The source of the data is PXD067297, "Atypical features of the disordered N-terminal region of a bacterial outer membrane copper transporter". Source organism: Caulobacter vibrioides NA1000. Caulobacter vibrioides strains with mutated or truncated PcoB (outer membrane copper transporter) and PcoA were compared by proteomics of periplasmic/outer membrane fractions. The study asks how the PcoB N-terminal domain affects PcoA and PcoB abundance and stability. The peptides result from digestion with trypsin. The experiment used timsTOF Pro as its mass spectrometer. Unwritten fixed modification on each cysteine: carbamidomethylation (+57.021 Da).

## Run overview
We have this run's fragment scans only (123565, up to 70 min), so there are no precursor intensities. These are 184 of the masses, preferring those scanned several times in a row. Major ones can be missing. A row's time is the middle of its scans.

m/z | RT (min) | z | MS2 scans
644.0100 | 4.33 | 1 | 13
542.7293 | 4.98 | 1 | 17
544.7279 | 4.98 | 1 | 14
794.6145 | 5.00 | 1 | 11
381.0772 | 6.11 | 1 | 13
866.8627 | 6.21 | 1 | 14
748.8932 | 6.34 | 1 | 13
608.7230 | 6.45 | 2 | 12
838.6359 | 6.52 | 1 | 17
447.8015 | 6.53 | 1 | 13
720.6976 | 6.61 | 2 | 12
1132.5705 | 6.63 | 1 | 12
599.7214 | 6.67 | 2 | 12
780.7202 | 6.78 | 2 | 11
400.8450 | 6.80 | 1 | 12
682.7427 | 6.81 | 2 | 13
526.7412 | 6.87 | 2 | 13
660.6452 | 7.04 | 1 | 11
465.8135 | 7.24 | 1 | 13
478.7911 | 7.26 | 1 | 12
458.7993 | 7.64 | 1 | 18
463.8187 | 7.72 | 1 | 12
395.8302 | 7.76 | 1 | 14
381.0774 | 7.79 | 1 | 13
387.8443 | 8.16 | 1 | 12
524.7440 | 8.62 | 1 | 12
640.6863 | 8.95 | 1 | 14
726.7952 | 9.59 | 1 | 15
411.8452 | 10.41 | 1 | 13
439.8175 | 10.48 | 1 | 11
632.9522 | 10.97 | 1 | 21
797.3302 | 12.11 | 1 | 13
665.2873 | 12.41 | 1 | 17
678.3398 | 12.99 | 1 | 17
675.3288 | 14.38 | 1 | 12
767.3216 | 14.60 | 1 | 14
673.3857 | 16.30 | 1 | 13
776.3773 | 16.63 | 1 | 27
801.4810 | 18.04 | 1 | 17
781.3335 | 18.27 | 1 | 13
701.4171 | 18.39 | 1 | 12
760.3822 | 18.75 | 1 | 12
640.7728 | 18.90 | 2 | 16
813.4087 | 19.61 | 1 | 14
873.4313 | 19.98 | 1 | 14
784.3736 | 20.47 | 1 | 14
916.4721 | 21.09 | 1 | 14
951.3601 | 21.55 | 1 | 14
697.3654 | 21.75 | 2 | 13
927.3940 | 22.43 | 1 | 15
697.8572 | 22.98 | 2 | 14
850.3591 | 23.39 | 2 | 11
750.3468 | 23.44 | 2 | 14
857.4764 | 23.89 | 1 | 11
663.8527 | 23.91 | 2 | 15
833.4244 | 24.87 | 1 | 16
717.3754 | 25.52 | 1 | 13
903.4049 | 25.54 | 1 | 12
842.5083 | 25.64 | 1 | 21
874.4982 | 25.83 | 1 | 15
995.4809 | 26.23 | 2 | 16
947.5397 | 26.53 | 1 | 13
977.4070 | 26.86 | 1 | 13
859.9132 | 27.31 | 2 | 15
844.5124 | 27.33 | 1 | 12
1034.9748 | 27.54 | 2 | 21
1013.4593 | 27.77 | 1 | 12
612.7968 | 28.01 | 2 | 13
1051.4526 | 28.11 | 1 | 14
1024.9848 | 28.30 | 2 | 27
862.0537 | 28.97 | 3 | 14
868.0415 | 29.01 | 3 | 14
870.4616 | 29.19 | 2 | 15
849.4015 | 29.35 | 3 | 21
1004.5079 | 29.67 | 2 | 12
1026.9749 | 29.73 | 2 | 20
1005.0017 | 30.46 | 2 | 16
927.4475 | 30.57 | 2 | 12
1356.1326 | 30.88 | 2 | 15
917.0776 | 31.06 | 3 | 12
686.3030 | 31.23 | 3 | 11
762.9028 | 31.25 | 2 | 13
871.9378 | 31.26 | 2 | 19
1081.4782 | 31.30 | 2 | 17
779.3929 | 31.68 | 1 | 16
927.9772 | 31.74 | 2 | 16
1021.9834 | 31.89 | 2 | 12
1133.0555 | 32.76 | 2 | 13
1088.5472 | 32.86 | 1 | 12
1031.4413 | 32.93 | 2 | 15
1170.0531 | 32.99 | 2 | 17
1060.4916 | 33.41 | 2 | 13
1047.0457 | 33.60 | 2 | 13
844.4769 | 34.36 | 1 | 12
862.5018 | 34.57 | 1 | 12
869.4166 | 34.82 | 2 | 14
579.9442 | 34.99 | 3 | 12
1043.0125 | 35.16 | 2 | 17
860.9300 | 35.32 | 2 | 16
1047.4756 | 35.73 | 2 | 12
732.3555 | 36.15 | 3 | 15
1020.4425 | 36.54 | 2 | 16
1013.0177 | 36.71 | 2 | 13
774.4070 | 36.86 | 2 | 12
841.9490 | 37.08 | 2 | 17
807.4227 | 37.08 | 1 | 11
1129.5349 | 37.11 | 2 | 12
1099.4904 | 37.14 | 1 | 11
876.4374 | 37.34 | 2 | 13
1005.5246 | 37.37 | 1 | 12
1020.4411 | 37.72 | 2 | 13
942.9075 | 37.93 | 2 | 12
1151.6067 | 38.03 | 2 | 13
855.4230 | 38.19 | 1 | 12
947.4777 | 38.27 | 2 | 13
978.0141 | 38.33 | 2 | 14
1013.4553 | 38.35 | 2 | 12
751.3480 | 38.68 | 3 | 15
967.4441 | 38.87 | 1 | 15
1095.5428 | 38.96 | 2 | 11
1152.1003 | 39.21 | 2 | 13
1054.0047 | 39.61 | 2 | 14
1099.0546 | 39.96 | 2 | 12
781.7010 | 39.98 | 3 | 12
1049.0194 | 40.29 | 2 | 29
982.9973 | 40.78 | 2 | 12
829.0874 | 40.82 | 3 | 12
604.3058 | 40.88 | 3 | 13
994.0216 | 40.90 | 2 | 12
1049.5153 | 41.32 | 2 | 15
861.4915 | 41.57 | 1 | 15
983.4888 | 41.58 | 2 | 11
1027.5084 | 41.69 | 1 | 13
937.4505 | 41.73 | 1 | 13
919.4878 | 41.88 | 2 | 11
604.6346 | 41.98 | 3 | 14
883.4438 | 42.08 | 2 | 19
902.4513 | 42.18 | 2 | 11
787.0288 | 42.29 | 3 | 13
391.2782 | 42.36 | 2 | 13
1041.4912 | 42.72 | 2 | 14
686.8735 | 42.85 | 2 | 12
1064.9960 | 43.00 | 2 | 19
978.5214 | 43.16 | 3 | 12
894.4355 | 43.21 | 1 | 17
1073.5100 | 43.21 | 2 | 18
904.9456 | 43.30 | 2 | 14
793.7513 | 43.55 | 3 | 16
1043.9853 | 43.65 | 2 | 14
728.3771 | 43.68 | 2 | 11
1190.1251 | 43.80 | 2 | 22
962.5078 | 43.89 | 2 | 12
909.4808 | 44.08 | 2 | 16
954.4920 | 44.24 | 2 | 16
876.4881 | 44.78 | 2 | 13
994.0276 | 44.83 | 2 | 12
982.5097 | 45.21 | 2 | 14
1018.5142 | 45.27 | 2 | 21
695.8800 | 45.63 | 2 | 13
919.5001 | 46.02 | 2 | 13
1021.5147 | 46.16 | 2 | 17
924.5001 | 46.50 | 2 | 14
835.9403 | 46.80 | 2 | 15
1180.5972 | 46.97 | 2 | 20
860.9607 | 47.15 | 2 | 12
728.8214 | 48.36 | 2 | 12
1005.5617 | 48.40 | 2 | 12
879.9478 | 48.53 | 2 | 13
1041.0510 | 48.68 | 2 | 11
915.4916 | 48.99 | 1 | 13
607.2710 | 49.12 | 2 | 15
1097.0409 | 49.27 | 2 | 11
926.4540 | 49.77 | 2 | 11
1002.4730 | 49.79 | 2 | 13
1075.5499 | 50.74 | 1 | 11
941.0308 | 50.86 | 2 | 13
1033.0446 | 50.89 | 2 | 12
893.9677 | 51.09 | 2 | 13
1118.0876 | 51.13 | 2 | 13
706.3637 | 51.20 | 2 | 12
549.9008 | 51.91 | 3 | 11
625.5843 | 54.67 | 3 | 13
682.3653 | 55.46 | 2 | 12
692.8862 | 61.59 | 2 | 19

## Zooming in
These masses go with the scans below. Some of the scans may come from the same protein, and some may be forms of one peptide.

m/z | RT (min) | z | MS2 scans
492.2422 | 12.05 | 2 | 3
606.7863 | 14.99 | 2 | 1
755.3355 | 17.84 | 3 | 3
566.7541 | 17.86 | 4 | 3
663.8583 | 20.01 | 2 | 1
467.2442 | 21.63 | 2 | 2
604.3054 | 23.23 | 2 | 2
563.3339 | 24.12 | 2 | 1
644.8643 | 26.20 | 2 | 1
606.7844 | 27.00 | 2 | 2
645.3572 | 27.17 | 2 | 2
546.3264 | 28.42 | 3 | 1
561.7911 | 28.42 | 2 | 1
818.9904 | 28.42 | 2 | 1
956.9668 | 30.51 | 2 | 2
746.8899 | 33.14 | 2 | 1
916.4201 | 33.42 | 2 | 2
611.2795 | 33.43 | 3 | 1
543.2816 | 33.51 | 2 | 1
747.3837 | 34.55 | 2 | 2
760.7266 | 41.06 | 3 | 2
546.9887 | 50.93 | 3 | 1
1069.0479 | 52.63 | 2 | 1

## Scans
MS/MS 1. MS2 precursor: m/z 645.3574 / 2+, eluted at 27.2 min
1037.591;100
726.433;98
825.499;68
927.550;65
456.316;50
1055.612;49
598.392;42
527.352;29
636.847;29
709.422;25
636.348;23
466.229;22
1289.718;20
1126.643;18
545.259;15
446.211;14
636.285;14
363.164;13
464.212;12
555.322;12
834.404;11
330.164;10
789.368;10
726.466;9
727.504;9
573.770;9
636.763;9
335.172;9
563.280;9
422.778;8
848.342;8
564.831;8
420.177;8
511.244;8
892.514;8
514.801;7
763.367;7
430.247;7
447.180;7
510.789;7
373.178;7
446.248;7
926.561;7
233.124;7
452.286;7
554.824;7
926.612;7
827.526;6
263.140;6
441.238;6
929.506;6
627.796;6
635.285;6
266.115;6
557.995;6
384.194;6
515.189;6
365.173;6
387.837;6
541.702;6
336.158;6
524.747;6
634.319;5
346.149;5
Fragment annotation: 1037.591 (y10-H2O) | 927.550 (y9) | 456.316 (y4) | 1055.612 (y10) | 598.392 (y6) | 527.352 (y5) | 636.847 (parent-NH3++) | 636.348 (parent-H2O++) | 1126.643 (y11) | 363.164 (b3) | 464.212 (b4) | 834.404 (b8) | 330.164 (internal TVQ[+0.9840]) | 335.172 (a3) | 563.280 (b5) | 763.367 (b7) | 447.180 (b4-NH3) | 554.824 (y11-H2O++)
Putative IDs: {"YAQTVQ[+0.9840]AAPLVK": 0.99}
Protein: SH3 domain protein (CCNA_03169, A0A0H3CAX6)

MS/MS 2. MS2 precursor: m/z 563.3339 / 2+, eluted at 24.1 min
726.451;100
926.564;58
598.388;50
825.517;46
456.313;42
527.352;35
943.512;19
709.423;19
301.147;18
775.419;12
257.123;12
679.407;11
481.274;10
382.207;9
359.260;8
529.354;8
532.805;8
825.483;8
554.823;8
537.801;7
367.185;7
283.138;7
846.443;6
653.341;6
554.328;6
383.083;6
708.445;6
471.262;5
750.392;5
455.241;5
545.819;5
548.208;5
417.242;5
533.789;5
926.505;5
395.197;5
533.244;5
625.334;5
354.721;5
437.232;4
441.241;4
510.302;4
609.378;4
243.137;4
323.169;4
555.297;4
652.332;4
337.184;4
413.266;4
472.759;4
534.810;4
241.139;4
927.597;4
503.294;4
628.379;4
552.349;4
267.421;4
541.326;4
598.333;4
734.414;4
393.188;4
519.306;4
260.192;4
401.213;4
Against scan 1, the neutral mass is about 164.05 Da lighter. Recurring here: that scan's y4, y5 and y6.
Fragment annotation: 726.451 (y7) | 926.564 (y9) | 598.388 (y6) | 825.517 (y8) | 456.313 (y4) | 527.352 (y5) | 709.423 (y7-NH3) | 301.147 (b3) | 382.207 (b4-H2O) | 359.260 (y3) | 554.823 (parent-NH3++) | 283.138 (b3-H2O) | 554.328 (parent-H2O++) | 750.392 (b8-NH3) | 652.332 (b7-H2O) | 413.266 (y8++) | 519.306 (y10-NH3++)
Putative IDs: {"AQTVQAAPLVK": 0.99}
Protein: SH3 domain protein (CCNA_03169, A0A0H3CAX6)

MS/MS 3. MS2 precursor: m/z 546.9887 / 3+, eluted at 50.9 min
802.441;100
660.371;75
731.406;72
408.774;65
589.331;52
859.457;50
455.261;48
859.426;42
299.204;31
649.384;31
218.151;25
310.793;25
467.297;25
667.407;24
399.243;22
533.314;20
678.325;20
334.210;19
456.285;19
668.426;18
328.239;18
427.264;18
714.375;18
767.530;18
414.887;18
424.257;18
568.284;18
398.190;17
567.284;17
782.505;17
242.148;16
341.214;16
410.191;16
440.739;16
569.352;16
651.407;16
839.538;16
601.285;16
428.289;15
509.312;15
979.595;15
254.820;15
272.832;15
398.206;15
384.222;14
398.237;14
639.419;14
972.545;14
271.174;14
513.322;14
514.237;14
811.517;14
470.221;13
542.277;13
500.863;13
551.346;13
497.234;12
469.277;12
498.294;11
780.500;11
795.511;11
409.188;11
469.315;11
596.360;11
Fragment annotation: 802.441 (y9) | 660.371 (y7) | 731.406 (y8) | 589.331 (y6) | 859.457 (y10) | 218.151 (y2) | 667.407 (b8) | 427.264 (y4-H2O) | 714.375 (y8-NH3) | 242.148 (internal GAL) | 979.595 (b12) | 639.419 (a8) | 972.545 (y11) | 780.500 (b9)
Putative IDs: {"VGAVVGALLGAAAGSNLAK": 0.90}
Protein: SH3 domain protein (CCNA_03169, A0A0H3CAX6)

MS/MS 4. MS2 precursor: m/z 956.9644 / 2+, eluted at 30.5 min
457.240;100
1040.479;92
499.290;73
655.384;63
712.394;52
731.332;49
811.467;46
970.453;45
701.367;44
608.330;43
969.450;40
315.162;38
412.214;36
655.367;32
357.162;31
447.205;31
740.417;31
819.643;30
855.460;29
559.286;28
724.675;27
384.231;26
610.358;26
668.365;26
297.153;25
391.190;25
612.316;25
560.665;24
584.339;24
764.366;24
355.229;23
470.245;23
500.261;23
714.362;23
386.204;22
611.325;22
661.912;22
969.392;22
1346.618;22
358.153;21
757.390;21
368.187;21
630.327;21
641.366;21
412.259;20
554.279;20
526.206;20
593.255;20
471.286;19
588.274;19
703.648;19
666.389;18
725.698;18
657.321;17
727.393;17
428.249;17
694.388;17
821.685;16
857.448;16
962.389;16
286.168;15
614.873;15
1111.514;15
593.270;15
Fragment annotation: 1040.479 (y10) | 499.290 (b6) | 970.453 (y9 isotope) | 701.367 (b8) | 969.450 (y9) | 315.162 (b4) | 297.153 (b4-H2O) | 391.190 (y3) | 764.366 (y15++) | 386.204 (b5) | 368.187 (b5-H2O) | 593.255 (y5) | 1111.514 (y11)
Putative IDs: {"AAATALAMTAAPAAHAMDEK": 0.70}
Protein: SH3 domain protein (CCNA_03169, A0A0H3CAX6), if the peptide is right

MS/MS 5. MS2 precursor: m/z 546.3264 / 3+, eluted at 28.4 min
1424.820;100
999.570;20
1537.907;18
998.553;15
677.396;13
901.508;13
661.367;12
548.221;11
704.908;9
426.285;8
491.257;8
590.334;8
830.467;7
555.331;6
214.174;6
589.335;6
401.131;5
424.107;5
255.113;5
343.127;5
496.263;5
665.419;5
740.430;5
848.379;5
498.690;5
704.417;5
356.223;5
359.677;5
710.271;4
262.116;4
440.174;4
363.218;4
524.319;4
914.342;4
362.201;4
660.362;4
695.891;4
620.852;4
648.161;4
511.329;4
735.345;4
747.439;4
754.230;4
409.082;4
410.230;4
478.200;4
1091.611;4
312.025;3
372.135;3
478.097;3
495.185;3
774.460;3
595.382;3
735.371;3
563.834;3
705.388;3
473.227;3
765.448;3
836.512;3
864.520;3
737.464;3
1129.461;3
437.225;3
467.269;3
Fragment annotation: 1424.820 (y15) | 1537.907 (y16) | 998.553 (y11) | 677.396 (y14++) | 901.508 (y10) | 830.467 (y9) | 589.335 (y6) | 362.201 (y4) | 660.362 (y7) | 620.852 (y13++) | 511.329 (b5) | 563.834 (y12++) | 473.227 (y5-NH3) | 864.520 (b9)
Putative IDs: {"VLALNKPAGLAVQGGTK": 0.99}
Protein: Pseudouridine synthase (CCNA_02059, A0A0H3C9P6)

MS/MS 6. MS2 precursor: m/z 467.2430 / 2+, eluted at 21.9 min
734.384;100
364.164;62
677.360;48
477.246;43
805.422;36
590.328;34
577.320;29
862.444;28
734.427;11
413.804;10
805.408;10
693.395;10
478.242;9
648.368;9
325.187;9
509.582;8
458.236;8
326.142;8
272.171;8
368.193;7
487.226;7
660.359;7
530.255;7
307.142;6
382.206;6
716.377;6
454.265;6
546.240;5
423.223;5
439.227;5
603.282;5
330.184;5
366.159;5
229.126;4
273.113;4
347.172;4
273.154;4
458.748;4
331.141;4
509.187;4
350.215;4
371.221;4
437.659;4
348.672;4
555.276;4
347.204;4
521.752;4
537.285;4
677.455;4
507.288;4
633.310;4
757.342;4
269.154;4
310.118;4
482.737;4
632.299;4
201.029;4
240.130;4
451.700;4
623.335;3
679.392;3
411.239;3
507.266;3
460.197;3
Fragment annotation: 734.384 (y7) | 364.164 (y3) | 677.360 (y6) | 477.246 (y4) | 805.422 (y8) | 590.328 (y5) | 862.444 (y9) | 458.236 (parent-H2O++) | 326.142 (b5-H2O) | 307.142 (y2) | 716.377 (y7-H2O) | 439.227 (b6-H2O) | 330.184 (y6-H2O++) | 331.141 (internal IGC)
Putative IDs: {"AGAGSLIGCK": 0.99}
Protein: SH3 domain protein (CCNA_03169, A0A0H3CAX6)

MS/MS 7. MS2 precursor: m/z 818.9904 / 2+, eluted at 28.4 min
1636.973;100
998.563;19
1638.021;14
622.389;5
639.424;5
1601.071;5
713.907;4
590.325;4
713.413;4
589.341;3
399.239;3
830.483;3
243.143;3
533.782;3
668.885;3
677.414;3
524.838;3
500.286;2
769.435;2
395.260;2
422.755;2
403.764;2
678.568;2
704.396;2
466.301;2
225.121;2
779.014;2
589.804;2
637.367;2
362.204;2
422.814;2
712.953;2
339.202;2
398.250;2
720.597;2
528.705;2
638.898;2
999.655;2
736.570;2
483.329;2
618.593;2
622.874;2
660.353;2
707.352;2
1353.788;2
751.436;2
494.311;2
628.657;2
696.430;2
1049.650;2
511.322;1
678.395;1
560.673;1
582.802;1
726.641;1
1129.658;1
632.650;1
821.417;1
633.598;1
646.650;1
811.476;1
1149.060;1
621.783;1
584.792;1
Same neutral mass as scan 5, at another charge and at about the same time. Shared peaks include that scan's b5, y4, y6, y9 and y11.
Fragment annotation: 1636.973 (parent) | 998.563 (y11) | 622.389 (b6-NH3) | 639.424 (b6) | 589.341 (y6) | 830.483 (y9) | 668.885 (y14-NH3++) | 524.838 (b11++) | 395.260 (b8-H2O++) | 704.396 (y15-NH3++) | 362.204 (y4) | 483.329 (a5) | 1353.788 (y14) | 511.322 (b5)
Putative IDs: {"VLALNKPAGLAVQGGTK": 0.60}
Protein: Pseudouridine synthase (CCNA_02059, A0A0H3C9P6), if the peptide is right

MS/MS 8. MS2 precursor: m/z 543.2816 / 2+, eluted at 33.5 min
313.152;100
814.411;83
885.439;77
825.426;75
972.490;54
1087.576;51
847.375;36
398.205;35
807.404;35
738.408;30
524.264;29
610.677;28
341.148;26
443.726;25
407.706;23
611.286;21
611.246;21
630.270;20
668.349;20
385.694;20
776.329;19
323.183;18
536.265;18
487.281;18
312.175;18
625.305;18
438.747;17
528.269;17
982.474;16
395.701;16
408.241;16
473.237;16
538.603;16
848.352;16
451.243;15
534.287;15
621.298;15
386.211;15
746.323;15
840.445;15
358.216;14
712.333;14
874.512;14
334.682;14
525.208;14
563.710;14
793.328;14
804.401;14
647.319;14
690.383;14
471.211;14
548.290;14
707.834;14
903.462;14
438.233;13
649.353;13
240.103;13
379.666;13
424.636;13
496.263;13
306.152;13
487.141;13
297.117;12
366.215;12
Fragment annotation: no assignments
Putative IDs: no reliable match

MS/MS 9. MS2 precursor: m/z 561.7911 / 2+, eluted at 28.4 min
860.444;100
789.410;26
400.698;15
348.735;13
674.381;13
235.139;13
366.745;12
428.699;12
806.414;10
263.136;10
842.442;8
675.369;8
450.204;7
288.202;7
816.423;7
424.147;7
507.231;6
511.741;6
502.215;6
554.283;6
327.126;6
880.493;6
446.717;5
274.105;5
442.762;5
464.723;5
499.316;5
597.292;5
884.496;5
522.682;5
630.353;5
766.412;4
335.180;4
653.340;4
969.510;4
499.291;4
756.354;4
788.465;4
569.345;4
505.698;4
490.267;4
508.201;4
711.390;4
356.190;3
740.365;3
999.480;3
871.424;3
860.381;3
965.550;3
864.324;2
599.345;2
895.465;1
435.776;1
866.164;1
Fragment annotation: 860.444 (y8) | 789.410 (y7) | 674.381 (y6) | 263.136 (b2) | 842.442 (y8-H2O) | 288.202 (y2) | 274.105 (internal DGT) | 499.291 (y4-NH3) | 599.345 (y5-H2O)
Putative IDs: {"YVADGTLDLR": 0.90}
Protein: YceI/cytochrome b561 periplasmic protein (CCNA_03502, A0A0H3CF39)

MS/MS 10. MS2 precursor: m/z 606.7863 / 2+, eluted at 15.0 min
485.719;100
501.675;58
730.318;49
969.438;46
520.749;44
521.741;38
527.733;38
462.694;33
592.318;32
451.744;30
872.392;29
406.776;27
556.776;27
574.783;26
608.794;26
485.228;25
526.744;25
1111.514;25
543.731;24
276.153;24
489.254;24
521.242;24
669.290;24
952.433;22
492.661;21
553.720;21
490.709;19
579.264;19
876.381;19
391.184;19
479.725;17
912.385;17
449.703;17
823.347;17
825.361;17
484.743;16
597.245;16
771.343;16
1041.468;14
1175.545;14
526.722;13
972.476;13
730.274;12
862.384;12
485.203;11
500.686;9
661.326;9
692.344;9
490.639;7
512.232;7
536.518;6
Fragment annotation: 730.318 (y6) | 969.438 (y9) | 520.749 (y10++) | 872.392 (y8) | 485.228 (y9++) | 1111.514 (y11) | 276.153 (y2) | 952.433 (y9-NH3) | 391.184 (y3) | 512.232 (y10-NH3++)
Putative IDs: {"TAAPAAHAMDEK": 0.99}
Protein: SH3 domain protein (CCNA_03169, A0A0H3CAX6)

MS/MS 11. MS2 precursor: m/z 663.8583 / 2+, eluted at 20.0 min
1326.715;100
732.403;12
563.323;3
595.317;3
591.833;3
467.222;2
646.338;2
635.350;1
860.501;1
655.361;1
Fragment annotation: 1326.715 (parent) | 732.403 (y6) | 563.323 (y10++) | 595.317 (b7) | 591.833 (y11++) | 467.222 (b6) | 635.350 (y5) | 860.501 (y7)
Putative IDs: {"GSGPPAKPPTVYR": 0.90}
Protein: Zinc uptake regulation protein (CCNA_00362, A0A0H3C4D3)

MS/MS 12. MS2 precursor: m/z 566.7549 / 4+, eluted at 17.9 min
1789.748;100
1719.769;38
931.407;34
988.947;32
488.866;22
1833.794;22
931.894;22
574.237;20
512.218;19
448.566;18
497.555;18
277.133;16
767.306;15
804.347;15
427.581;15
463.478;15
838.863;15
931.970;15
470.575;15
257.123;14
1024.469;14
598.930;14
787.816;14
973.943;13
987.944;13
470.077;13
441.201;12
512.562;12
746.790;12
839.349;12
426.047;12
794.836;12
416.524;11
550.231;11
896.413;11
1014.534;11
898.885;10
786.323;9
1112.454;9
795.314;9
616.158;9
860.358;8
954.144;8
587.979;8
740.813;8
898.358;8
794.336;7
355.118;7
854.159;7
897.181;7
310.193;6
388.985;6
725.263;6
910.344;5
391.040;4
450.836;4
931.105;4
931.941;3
Fragment annotation: 931.407 (b19++) | 257.123 (b3) | 787.816 (b15-NH3++) | 987.944 (b20++) | 441.201 (b5) | 746.790 (b14++) | 795.314 (b8) | 860.358 (b17++) | 910.344 (b9)
Putative IDs: {"ANAPSCGHDHHNHGVAGAALAAE": 0.85}
Protein: Zinc uptake regulation protein (CCNA_00362, A0A0H3C4D3)

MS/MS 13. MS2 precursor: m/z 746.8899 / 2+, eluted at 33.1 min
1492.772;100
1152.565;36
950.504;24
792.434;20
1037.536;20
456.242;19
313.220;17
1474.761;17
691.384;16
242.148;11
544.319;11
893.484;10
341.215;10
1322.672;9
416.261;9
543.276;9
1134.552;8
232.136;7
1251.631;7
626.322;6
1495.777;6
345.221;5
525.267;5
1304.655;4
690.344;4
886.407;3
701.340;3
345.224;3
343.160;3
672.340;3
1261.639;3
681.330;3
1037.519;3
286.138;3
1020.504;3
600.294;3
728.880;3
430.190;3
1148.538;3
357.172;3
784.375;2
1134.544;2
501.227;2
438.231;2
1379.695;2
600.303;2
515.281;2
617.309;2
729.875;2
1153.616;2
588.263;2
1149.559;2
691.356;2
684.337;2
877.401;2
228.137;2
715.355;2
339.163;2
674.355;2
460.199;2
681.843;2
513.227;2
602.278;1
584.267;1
Fragment annotation: 1492.772 (parent) | 1152.565 (y11) | 950.504 (y9) | 792.434 (y7) | 1037.536 (y10) | 456.242 (b5) | 313.220 (a4) | 691.384 (y6) | 242.148 (b3) | 544.319 (y5) | 893.484 (y8) | 341.215 (b4) | 1322.672 (y13) | 416.261 (y4) | 543.276 (b6) | 1134.552 (y11-H2O) | 232.136 (y2) | 1251.631 (y12) | 626.322 (y12++) | 525.267 (b6-H2O) | 1304.655 (y13-H2O) | 690.344 (y14++) | 701.340 (b8) | 345.224 (y3) | 343.160 (internal GAVD) | 1261.639 (b13) | 286.138 (internal AVD) | 1020.504 (y10-NH3) | 600.294 (b7) | 1148.538 (b12) | 784.375 (b9-H2O) | 438.231 (b5-H2O) | 1379.695 (y14) | 515.281 (a6) | 617.309 (y12-H2O++) | 674.355 (y6-NH3) | 681.843 (y14-NH3++)
Putative IDs: {"LGAVDSGTTFQALGR": 0.99}
Protein: SH3 domain protein (CCNA_03169, A0A0H3CAX6)

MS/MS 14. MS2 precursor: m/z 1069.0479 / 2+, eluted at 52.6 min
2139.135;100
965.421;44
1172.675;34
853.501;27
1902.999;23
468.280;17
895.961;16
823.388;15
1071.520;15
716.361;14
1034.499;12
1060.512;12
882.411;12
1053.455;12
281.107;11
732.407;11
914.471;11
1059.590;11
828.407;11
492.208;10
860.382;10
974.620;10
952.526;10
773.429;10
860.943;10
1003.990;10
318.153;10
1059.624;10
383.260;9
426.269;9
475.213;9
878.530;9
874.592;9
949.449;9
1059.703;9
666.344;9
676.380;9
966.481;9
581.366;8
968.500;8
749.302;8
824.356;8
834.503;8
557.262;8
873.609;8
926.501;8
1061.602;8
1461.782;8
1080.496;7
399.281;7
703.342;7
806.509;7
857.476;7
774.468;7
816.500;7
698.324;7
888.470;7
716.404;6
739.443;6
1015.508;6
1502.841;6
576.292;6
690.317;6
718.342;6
Fragment annotation: 965.421 (y9) | 1172.675 (b12) | 1902.999 (b19) | 1059.590 (b11) | 676.380 (b6) | 749.302 (y7-H2O)
Putative IDs: {"TTRLFGAAGALLPTEFQGAES": 0.60}
Protein: STAS domain protein (CCNA_00440, A0A0H3C3R0), if the peptide is right

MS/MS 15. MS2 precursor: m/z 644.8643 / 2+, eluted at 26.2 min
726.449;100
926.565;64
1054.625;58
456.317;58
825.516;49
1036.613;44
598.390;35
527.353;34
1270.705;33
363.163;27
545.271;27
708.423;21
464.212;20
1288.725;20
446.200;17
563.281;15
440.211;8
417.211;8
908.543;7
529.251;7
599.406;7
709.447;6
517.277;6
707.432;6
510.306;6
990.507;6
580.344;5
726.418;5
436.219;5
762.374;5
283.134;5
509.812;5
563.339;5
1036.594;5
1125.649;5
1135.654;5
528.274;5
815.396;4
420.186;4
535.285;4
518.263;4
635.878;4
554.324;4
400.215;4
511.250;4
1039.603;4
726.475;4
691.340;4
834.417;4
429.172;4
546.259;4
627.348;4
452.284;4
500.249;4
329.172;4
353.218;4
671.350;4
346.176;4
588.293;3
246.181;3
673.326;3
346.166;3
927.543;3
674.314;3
Against scan 1, this peptide measures about 0.99 Da lighter. Shared peaks include that scan's b3, b4, b5, y4, y5 and y6. Moved by the same mass: that scan's b7 to 762.374, y9 to 926.565, y10 to 1054.625, y11 to 1125.649.
Fragment annotation: 726.449 (y7) | 926.565 (y9) | 1054.625 (y10) | 456.317 (y4) | 825.516 (y8) | 1036.613 (y10-H2O) | 598.390 (y6) | 527.353 (y5) | 363.163 (b3) | 545.271 (b5-H2O) | 464.212 (b4) | 1288.725 (parent) | 446.200 (b4-H2O) | 563.281 (b5) | 436.219 (a4) | 762.374 (b7) | 563.339 (y11++) | 1125.649 (y11) | 815.396 (b8-H2O) | 535.285 (a5) | 554.324 (y11-H2O++) | 400.215 (internal AQTV) | 691.340 (b6) | 546.259 (b5-NH3) | 353.218 (internal AAPL) | 246.181 (y2) | 673.326 (b6-H2O) | 674.314 (b6-NH3)
Putative IDs: {"YAQTVQAAPLVK": 0.99}
Protein: SH3 domain protein (CCNA_03169, A0A0H3CAX6)

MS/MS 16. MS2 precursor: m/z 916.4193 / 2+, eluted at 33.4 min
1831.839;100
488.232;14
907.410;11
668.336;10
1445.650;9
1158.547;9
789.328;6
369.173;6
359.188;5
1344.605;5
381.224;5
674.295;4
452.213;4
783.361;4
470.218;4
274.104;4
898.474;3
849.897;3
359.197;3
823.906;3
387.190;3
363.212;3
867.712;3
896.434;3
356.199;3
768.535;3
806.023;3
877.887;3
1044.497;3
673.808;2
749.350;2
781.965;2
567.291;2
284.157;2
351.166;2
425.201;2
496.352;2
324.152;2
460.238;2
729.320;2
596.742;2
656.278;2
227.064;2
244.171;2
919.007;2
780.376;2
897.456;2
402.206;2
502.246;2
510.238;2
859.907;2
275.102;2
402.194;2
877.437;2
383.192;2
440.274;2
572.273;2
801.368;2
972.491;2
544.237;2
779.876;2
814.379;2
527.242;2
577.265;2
Fragment annotation: 1831.839 (parent) | 488.232 (b5) | 907.410 (parent-H2O++) | 668.336 (y6) | 1445.650 (y13) | 1158.547 (y10) | 789.328 (b8) | 369.173 (b4-H2O) | 1344.605 (y12) | 381.224 (y3) | 674.295 (b7) | 783.361 (y7) | 470.218 (b5-H2O) | 274.104 (b3) | 849.897 (y16-H2O++) | 387.190 (b4) | 363.212 (y3-H2O) | 896.434 (y8) | 567.291 (y5) | 460.238 (a5) | 656.278 (b7-H2O) | 780.376 (y14++ isotope) | 779.876 (y14++) | 814.379 (y15-H2O++) | 527.242 (b6-H2O)
Putative IDs: {"DASLTGEDFLDTADHPK": 0.99}
Protein: YceI/cytochrome b561 periplasmic protein (CCNA_03502, A0A0H3CF39)

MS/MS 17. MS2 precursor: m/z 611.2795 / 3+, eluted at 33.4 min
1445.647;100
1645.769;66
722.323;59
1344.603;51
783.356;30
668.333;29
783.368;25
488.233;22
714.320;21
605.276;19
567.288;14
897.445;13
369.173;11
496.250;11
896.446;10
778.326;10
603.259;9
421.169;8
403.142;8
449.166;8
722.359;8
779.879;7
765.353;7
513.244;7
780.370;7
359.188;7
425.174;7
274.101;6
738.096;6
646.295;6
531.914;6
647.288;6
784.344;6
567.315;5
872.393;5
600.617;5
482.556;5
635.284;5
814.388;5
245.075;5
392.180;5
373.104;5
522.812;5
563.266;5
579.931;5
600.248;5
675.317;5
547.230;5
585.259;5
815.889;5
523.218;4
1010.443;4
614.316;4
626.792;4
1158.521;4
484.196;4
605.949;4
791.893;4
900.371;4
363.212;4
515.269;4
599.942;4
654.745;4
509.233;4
The same neutral mass as scan 16, in a different charge state and at about the same time. The peaks in common include that scan's y5, y6, y7, y8, y10, y12, y13 and y14++.
Fragment annotation: 1445.647 (y13) | 1645.769 (y15) | 1344.603 (y12) | 668.333 (y6) | 783.368 (y7) | 488.233 (b5) | 714.320 (y13-H2O++) | 605.276 (parent-H2O+++) | 567.288 (y5) | 369.173 (b4-H2O) | 496.250 (y4) | 896.446 (y8) | 403.142 (internal TGED) | 449.166 (internal GEDF) | 779.879 (y14++) | 765.353 (y7-H2O) | 425.174 (internal TADH) | 274.101 (b3) | 635.284 (y11-H2O++) | 814.388 (y15-H2O++) | 245.075 (internal ED) | 392.180 (y7++) | 1158.521 (y10) | 363.212 (y3-H2O)
Putative IDs: {"DASLTGEDFLDTADHPK": 0.99}
Protein: YceI/cytochrome b561 periplasmic protein (CCNA_03502, A0A0H3CF39)

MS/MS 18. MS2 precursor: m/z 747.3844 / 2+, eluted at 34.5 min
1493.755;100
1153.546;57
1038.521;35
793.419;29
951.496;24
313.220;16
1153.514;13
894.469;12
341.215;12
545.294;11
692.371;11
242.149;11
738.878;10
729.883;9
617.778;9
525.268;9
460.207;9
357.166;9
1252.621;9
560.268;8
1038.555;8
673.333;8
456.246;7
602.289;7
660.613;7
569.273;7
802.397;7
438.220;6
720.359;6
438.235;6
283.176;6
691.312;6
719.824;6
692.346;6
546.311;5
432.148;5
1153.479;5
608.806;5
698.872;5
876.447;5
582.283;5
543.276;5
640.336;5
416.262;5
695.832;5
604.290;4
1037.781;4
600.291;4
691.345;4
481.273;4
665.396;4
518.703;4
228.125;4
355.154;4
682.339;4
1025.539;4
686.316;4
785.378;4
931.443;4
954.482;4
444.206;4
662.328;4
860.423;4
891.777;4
Relative to scan 13, this peptide measures about 0.99 Da heavier. Recurring here: that scan's b3, b4, b5, b6, b7 and y4. Moved by the same mass: that scan's y6 to 692.371, y7 to 793.419, y8 to 894.469, y9 to 951.496, y10 to 1038.521.
Fragment annotation: 1493.755 (parent) | 1153.546 (y11) | 1038.521 (y10) | 793.419 (y7) | 951.496 (y9) | 313.220 (a4) | 894.469 (y8) | 341.215 (b4) | 545.294 (y5) | 692.371 (y6) | 242.149 (b3) | 738.878 (parent-NH3++) | 525.268 (b6-H2O) | 1252.621 (y12) | 456.246 (b5) | 802.397 (b9) | 438.235 (b5-H2O) | 876.447 (y8-H2O) | 582.283 (b7-H2O) | 543.276 (b6) | 416.262 (y4) | 600.291 (b7) | 931.443 (b10-H2O) | 662.328 (y13++)
Putative IDs: {"LGAVDSGTTFQ[+0.9840]ALGR": 0.99}
Protein: SH3 domain protein (CCNA_03169, A0A0H3CAX6)

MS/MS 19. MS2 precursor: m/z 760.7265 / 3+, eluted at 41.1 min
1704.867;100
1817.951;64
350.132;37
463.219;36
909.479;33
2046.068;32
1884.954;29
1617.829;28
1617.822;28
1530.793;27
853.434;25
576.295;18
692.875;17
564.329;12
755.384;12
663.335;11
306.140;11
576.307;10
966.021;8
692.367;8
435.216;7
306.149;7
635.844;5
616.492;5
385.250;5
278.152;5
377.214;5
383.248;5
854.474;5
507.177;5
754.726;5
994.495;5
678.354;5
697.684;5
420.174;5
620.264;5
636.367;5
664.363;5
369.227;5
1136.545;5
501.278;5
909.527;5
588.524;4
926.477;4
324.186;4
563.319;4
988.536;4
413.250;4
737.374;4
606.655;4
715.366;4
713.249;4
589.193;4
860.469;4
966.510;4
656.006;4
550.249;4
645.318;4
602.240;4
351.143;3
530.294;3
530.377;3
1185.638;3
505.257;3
Fragment annotation: 1704.867 (y17) | 1817.951 (y18) | 350.132 (b3) | 463.219 (b4) | 909.479 (y18++) | 2046.068 (y20) | 1617.829 (y16) | 1530.793 (y15) | 663.335 (b6) | 576.307 (b5) | 966.021 (y19++) | 692.367 (y14++) | 754.726 (parent-H2O+++) | 563.319 (y10++) | 715.366 (y6-NH3) | 645.318 (b6-H2O)
Putative IDs: {"AYDLISSFGGSGPPAKPPTVYR": 0.90}
Protein: Zinc uptake regulation protein (CCNA_00362, A0A0H3C4D3)

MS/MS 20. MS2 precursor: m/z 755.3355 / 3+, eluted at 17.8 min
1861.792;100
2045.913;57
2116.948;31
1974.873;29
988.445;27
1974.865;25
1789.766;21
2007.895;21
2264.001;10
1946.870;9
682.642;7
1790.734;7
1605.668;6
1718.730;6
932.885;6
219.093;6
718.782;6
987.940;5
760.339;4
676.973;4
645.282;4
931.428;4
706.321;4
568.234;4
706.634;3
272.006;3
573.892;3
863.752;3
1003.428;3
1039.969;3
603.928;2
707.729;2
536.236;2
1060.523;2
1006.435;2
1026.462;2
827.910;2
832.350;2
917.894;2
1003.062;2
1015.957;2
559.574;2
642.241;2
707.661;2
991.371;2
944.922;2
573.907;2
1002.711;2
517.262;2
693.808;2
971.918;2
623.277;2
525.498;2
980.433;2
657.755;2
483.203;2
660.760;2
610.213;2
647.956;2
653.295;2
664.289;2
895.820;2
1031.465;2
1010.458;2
Fragment annotation: 1861.792 (b19) | 2045.913 (b21) | 2116.948 (b22) | 1974.873 (b20) | 2007.895 (y20) | 2264.001 (parent) | 1946.870 (a20) | 987.940 (b20++) | 1039.969 (y21++)
Putative IDs: {"ANAPSCGHDHHNHGVAGAALAAE": 0.30}
Protein: Zinc uptake regulation protein (CCNA_00362, A0A0H3C4D3), if the peptide is right

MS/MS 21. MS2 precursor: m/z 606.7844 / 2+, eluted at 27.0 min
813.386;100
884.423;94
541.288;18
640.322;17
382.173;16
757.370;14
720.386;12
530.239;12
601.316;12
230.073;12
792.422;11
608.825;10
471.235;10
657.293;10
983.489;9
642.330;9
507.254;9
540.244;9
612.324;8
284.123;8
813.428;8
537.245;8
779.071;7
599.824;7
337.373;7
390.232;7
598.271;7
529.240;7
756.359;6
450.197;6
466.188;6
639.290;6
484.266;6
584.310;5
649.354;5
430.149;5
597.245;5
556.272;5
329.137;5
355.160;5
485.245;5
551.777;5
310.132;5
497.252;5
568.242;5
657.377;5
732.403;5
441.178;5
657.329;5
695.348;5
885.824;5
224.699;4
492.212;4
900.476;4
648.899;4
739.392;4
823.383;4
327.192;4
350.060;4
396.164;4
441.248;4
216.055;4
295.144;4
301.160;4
Fragment annotation: 813.386 (y7) | 884.423 (y8) | 382.173 (y3) | 230.073 (b2) | 657.293 (y5) | 983.489 (y9) | 598.271 (parent-NH3++) | 529.240 (y4) | 756.359 (y6) | 639.290 (y5-H2O) | 556.272 (b6)
Putative IDs: {"DNVAGVQFHPE": 0.99}
Protein: Imidazole glycerol phosphate synthase subunit HisH (hisH, Q9A231)

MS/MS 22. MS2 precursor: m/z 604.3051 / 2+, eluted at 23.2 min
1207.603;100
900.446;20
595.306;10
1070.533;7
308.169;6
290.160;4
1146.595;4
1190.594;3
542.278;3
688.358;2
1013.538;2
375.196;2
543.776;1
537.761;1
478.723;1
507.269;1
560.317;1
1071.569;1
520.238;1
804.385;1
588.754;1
Fragment annotation: 1207.603 (parent) | 900.446 (y8) | 595.306 (parent-H2O++) | 1070.533 (y10) | 308.169 (b3) | 290.160 (b3-H2O) | 688.358 (y6) | 1013.538 (y9) | 375.196 (y3) | 507.269 (y9++)
Putative IDs: {"HGLPDEIAAER": 0.99}
Protein: DUF4112 domain-containing protein (CCNA_02460, A0A0H3CAI2)

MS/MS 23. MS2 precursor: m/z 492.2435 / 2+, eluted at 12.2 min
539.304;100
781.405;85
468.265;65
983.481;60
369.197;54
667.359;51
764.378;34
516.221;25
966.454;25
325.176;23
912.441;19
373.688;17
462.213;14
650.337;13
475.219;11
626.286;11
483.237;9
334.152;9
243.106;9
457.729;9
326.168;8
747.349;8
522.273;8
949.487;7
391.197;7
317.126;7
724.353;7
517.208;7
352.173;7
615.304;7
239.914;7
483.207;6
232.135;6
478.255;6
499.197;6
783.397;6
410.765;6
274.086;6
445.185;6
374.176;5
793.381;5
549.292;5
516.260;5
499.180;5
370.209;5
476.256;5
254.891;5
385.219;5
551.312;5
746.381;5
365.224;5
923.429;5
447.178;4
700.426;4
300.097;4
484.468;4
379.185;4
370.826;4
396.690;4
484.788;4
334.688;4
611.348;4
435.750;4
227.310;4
Fragment annotation: 539.304 (y5) | 781.405 (y7) | 468.265 (y4) | 983.481 (parent) | 369.197 (y3) | 667.359 (y6) | 764.378 (y7-NH3) | 516.221 (b5) | 912.441 (y8) | 650.337 (y6-NH3) | 483.237 (parent-H2O++) | 243.106 (internal NQ) | 522.273 (y5-NH3) | 317.126 (b3) | 352.173 (y3-NH3) | 499.197 (b5-NH3) | 445.185 (b4) | 300.097 (b3-NH3)
Putative IDs: {"AMNQAVHGR": 0.99}
Protein: Imidazole glycerol phosphate synthase subunit HisH (hisH, Q9A231)

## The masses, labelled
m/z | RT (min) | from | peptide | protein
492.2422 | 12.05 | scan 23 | AMNQAVHGR | hisH
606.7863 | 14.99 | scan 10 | TAAPAAHAMDEK | SH3 domain protein (A0A0H3CAX6)
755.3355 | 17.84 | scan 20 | ANAPSCGHDHHNHGVAGAALAAE (only a guess) | Zinc uptake regulation protein (A0A0H3C4D3), if the peptide is right
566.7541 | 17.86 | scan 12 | ANAPSCGHDHHNHGVAGAALAAE | Zinc uptake regulation protein (A0A0H3C4D3)
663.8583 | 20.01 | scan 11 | GSGPPAKPPTVYR | Zinc uptake regulation protein (A0A0H3C4D3)
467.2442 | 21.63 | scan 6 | AGAGSLIGCK | SH3 domain protein (A0A0H3CAX6)
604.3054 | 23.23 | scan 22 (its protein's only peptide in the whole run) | HGLPDEIAAER | DUF4112 domain-containing protein (A0A0H3CAI2) (rests on one peptide)
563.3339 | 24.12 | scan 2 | AQTVQAAPLVK | SH3 domain protein (A0A0H3CAX6)
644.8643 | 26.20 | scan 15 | YAQTVQAAPLVK | SH3 domain protein (A0A0H3CAX6)
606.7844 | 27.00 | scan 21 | DNVAGVQFHPE | hisH
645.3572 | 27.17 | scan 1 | YAQTVQ[+0.9840]AAPLVK | SH3 domain protein (A0A0H3CAX6)
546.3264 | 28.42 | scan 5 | VLALNKPAGLAVQGGTK | Pseudouridine synthase (A0A0H3C9P6)
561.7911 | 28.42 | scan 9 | YVADGTLDLR | YceI/cytochrome b561 periplasmic protein (A0A0H3CF39)
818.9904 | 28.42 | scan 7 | VLALNKPAGLAVQGGTK (uncertain) | Pseudouridine synthase (A0A0H3C9P6), if the peptide is right
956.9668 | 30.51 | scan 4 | AAATALAMTAAPAAHAMDEK (uncertain) | SH3 domain protein (A0A0H3CAX6), if the peptide is right
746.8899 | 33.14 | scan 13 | LGAVDSGTTFQALGR | SH3 domain protein (A0A0H3CAX6)
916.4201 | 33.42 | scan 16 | DASLTGEDFLDTADHPK | YceI/cytochrome b561 periplasmic protein (A0A0H3CF39)
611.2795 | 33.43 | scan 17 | DASLTGEDFLDTADHPK | YceI/cytochrome b561 periplasmic protein (A0A0H3CF39)
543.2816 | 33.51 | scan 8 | unknown | -
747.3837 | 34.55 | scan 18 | LGAVDSGTTFQ[+0.9840]ALGR | SH3 domain protein (A0A0H3CAX6)
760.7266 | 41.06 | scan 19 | AYDLISSFGGSGPPAKPPTVYR | Zinc uptake regulation protein (A0A0H3C4D3)
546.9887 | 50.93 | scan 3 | VGAVVGALLGAAAGSNLAK | SH3 domain protein (A0A0H3CAX6)
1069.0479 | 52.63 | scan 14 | TTRLFGAAGALLPTEFQGAES (uncertain) | STAS domain protein (A0A0H3C3R0), if the peptide is right

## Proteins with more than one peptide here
- Scans 1, 2, 3, 6, 10, 13, 15 and 18: 6 peptides of SH3 domain protein (CCNA_03169, A0A0H3CAX6). These scans cover residues 28-39, 55-73, 88-97, 118-129 and 153-167 of its 194 residues. Scan 4 may belong here too.
- Scans 9, 16 and 17: 2 peptides of YceI/cytochrome b561 periplasmic protein (CCNA_03502, A0A0H3CF39). These scans cover residues 326-342 and 358-367 of its 427 residues.
- Scans 11, 12 and 19: 3 peptides of Zinc uptake regulation protein (CCNA_00362, A0A0H3C4D3). These scans cover residues 2-24 and 59-80 of its 161 residues. Scan 20 may belong here too.
- Scans 21 and 23: 2 peptides of Imidazole glycerol phosphate synthase subunit HisH (hisH, Q9A231). These scans cover residues 72-80 and 185-195 of its 213 residues.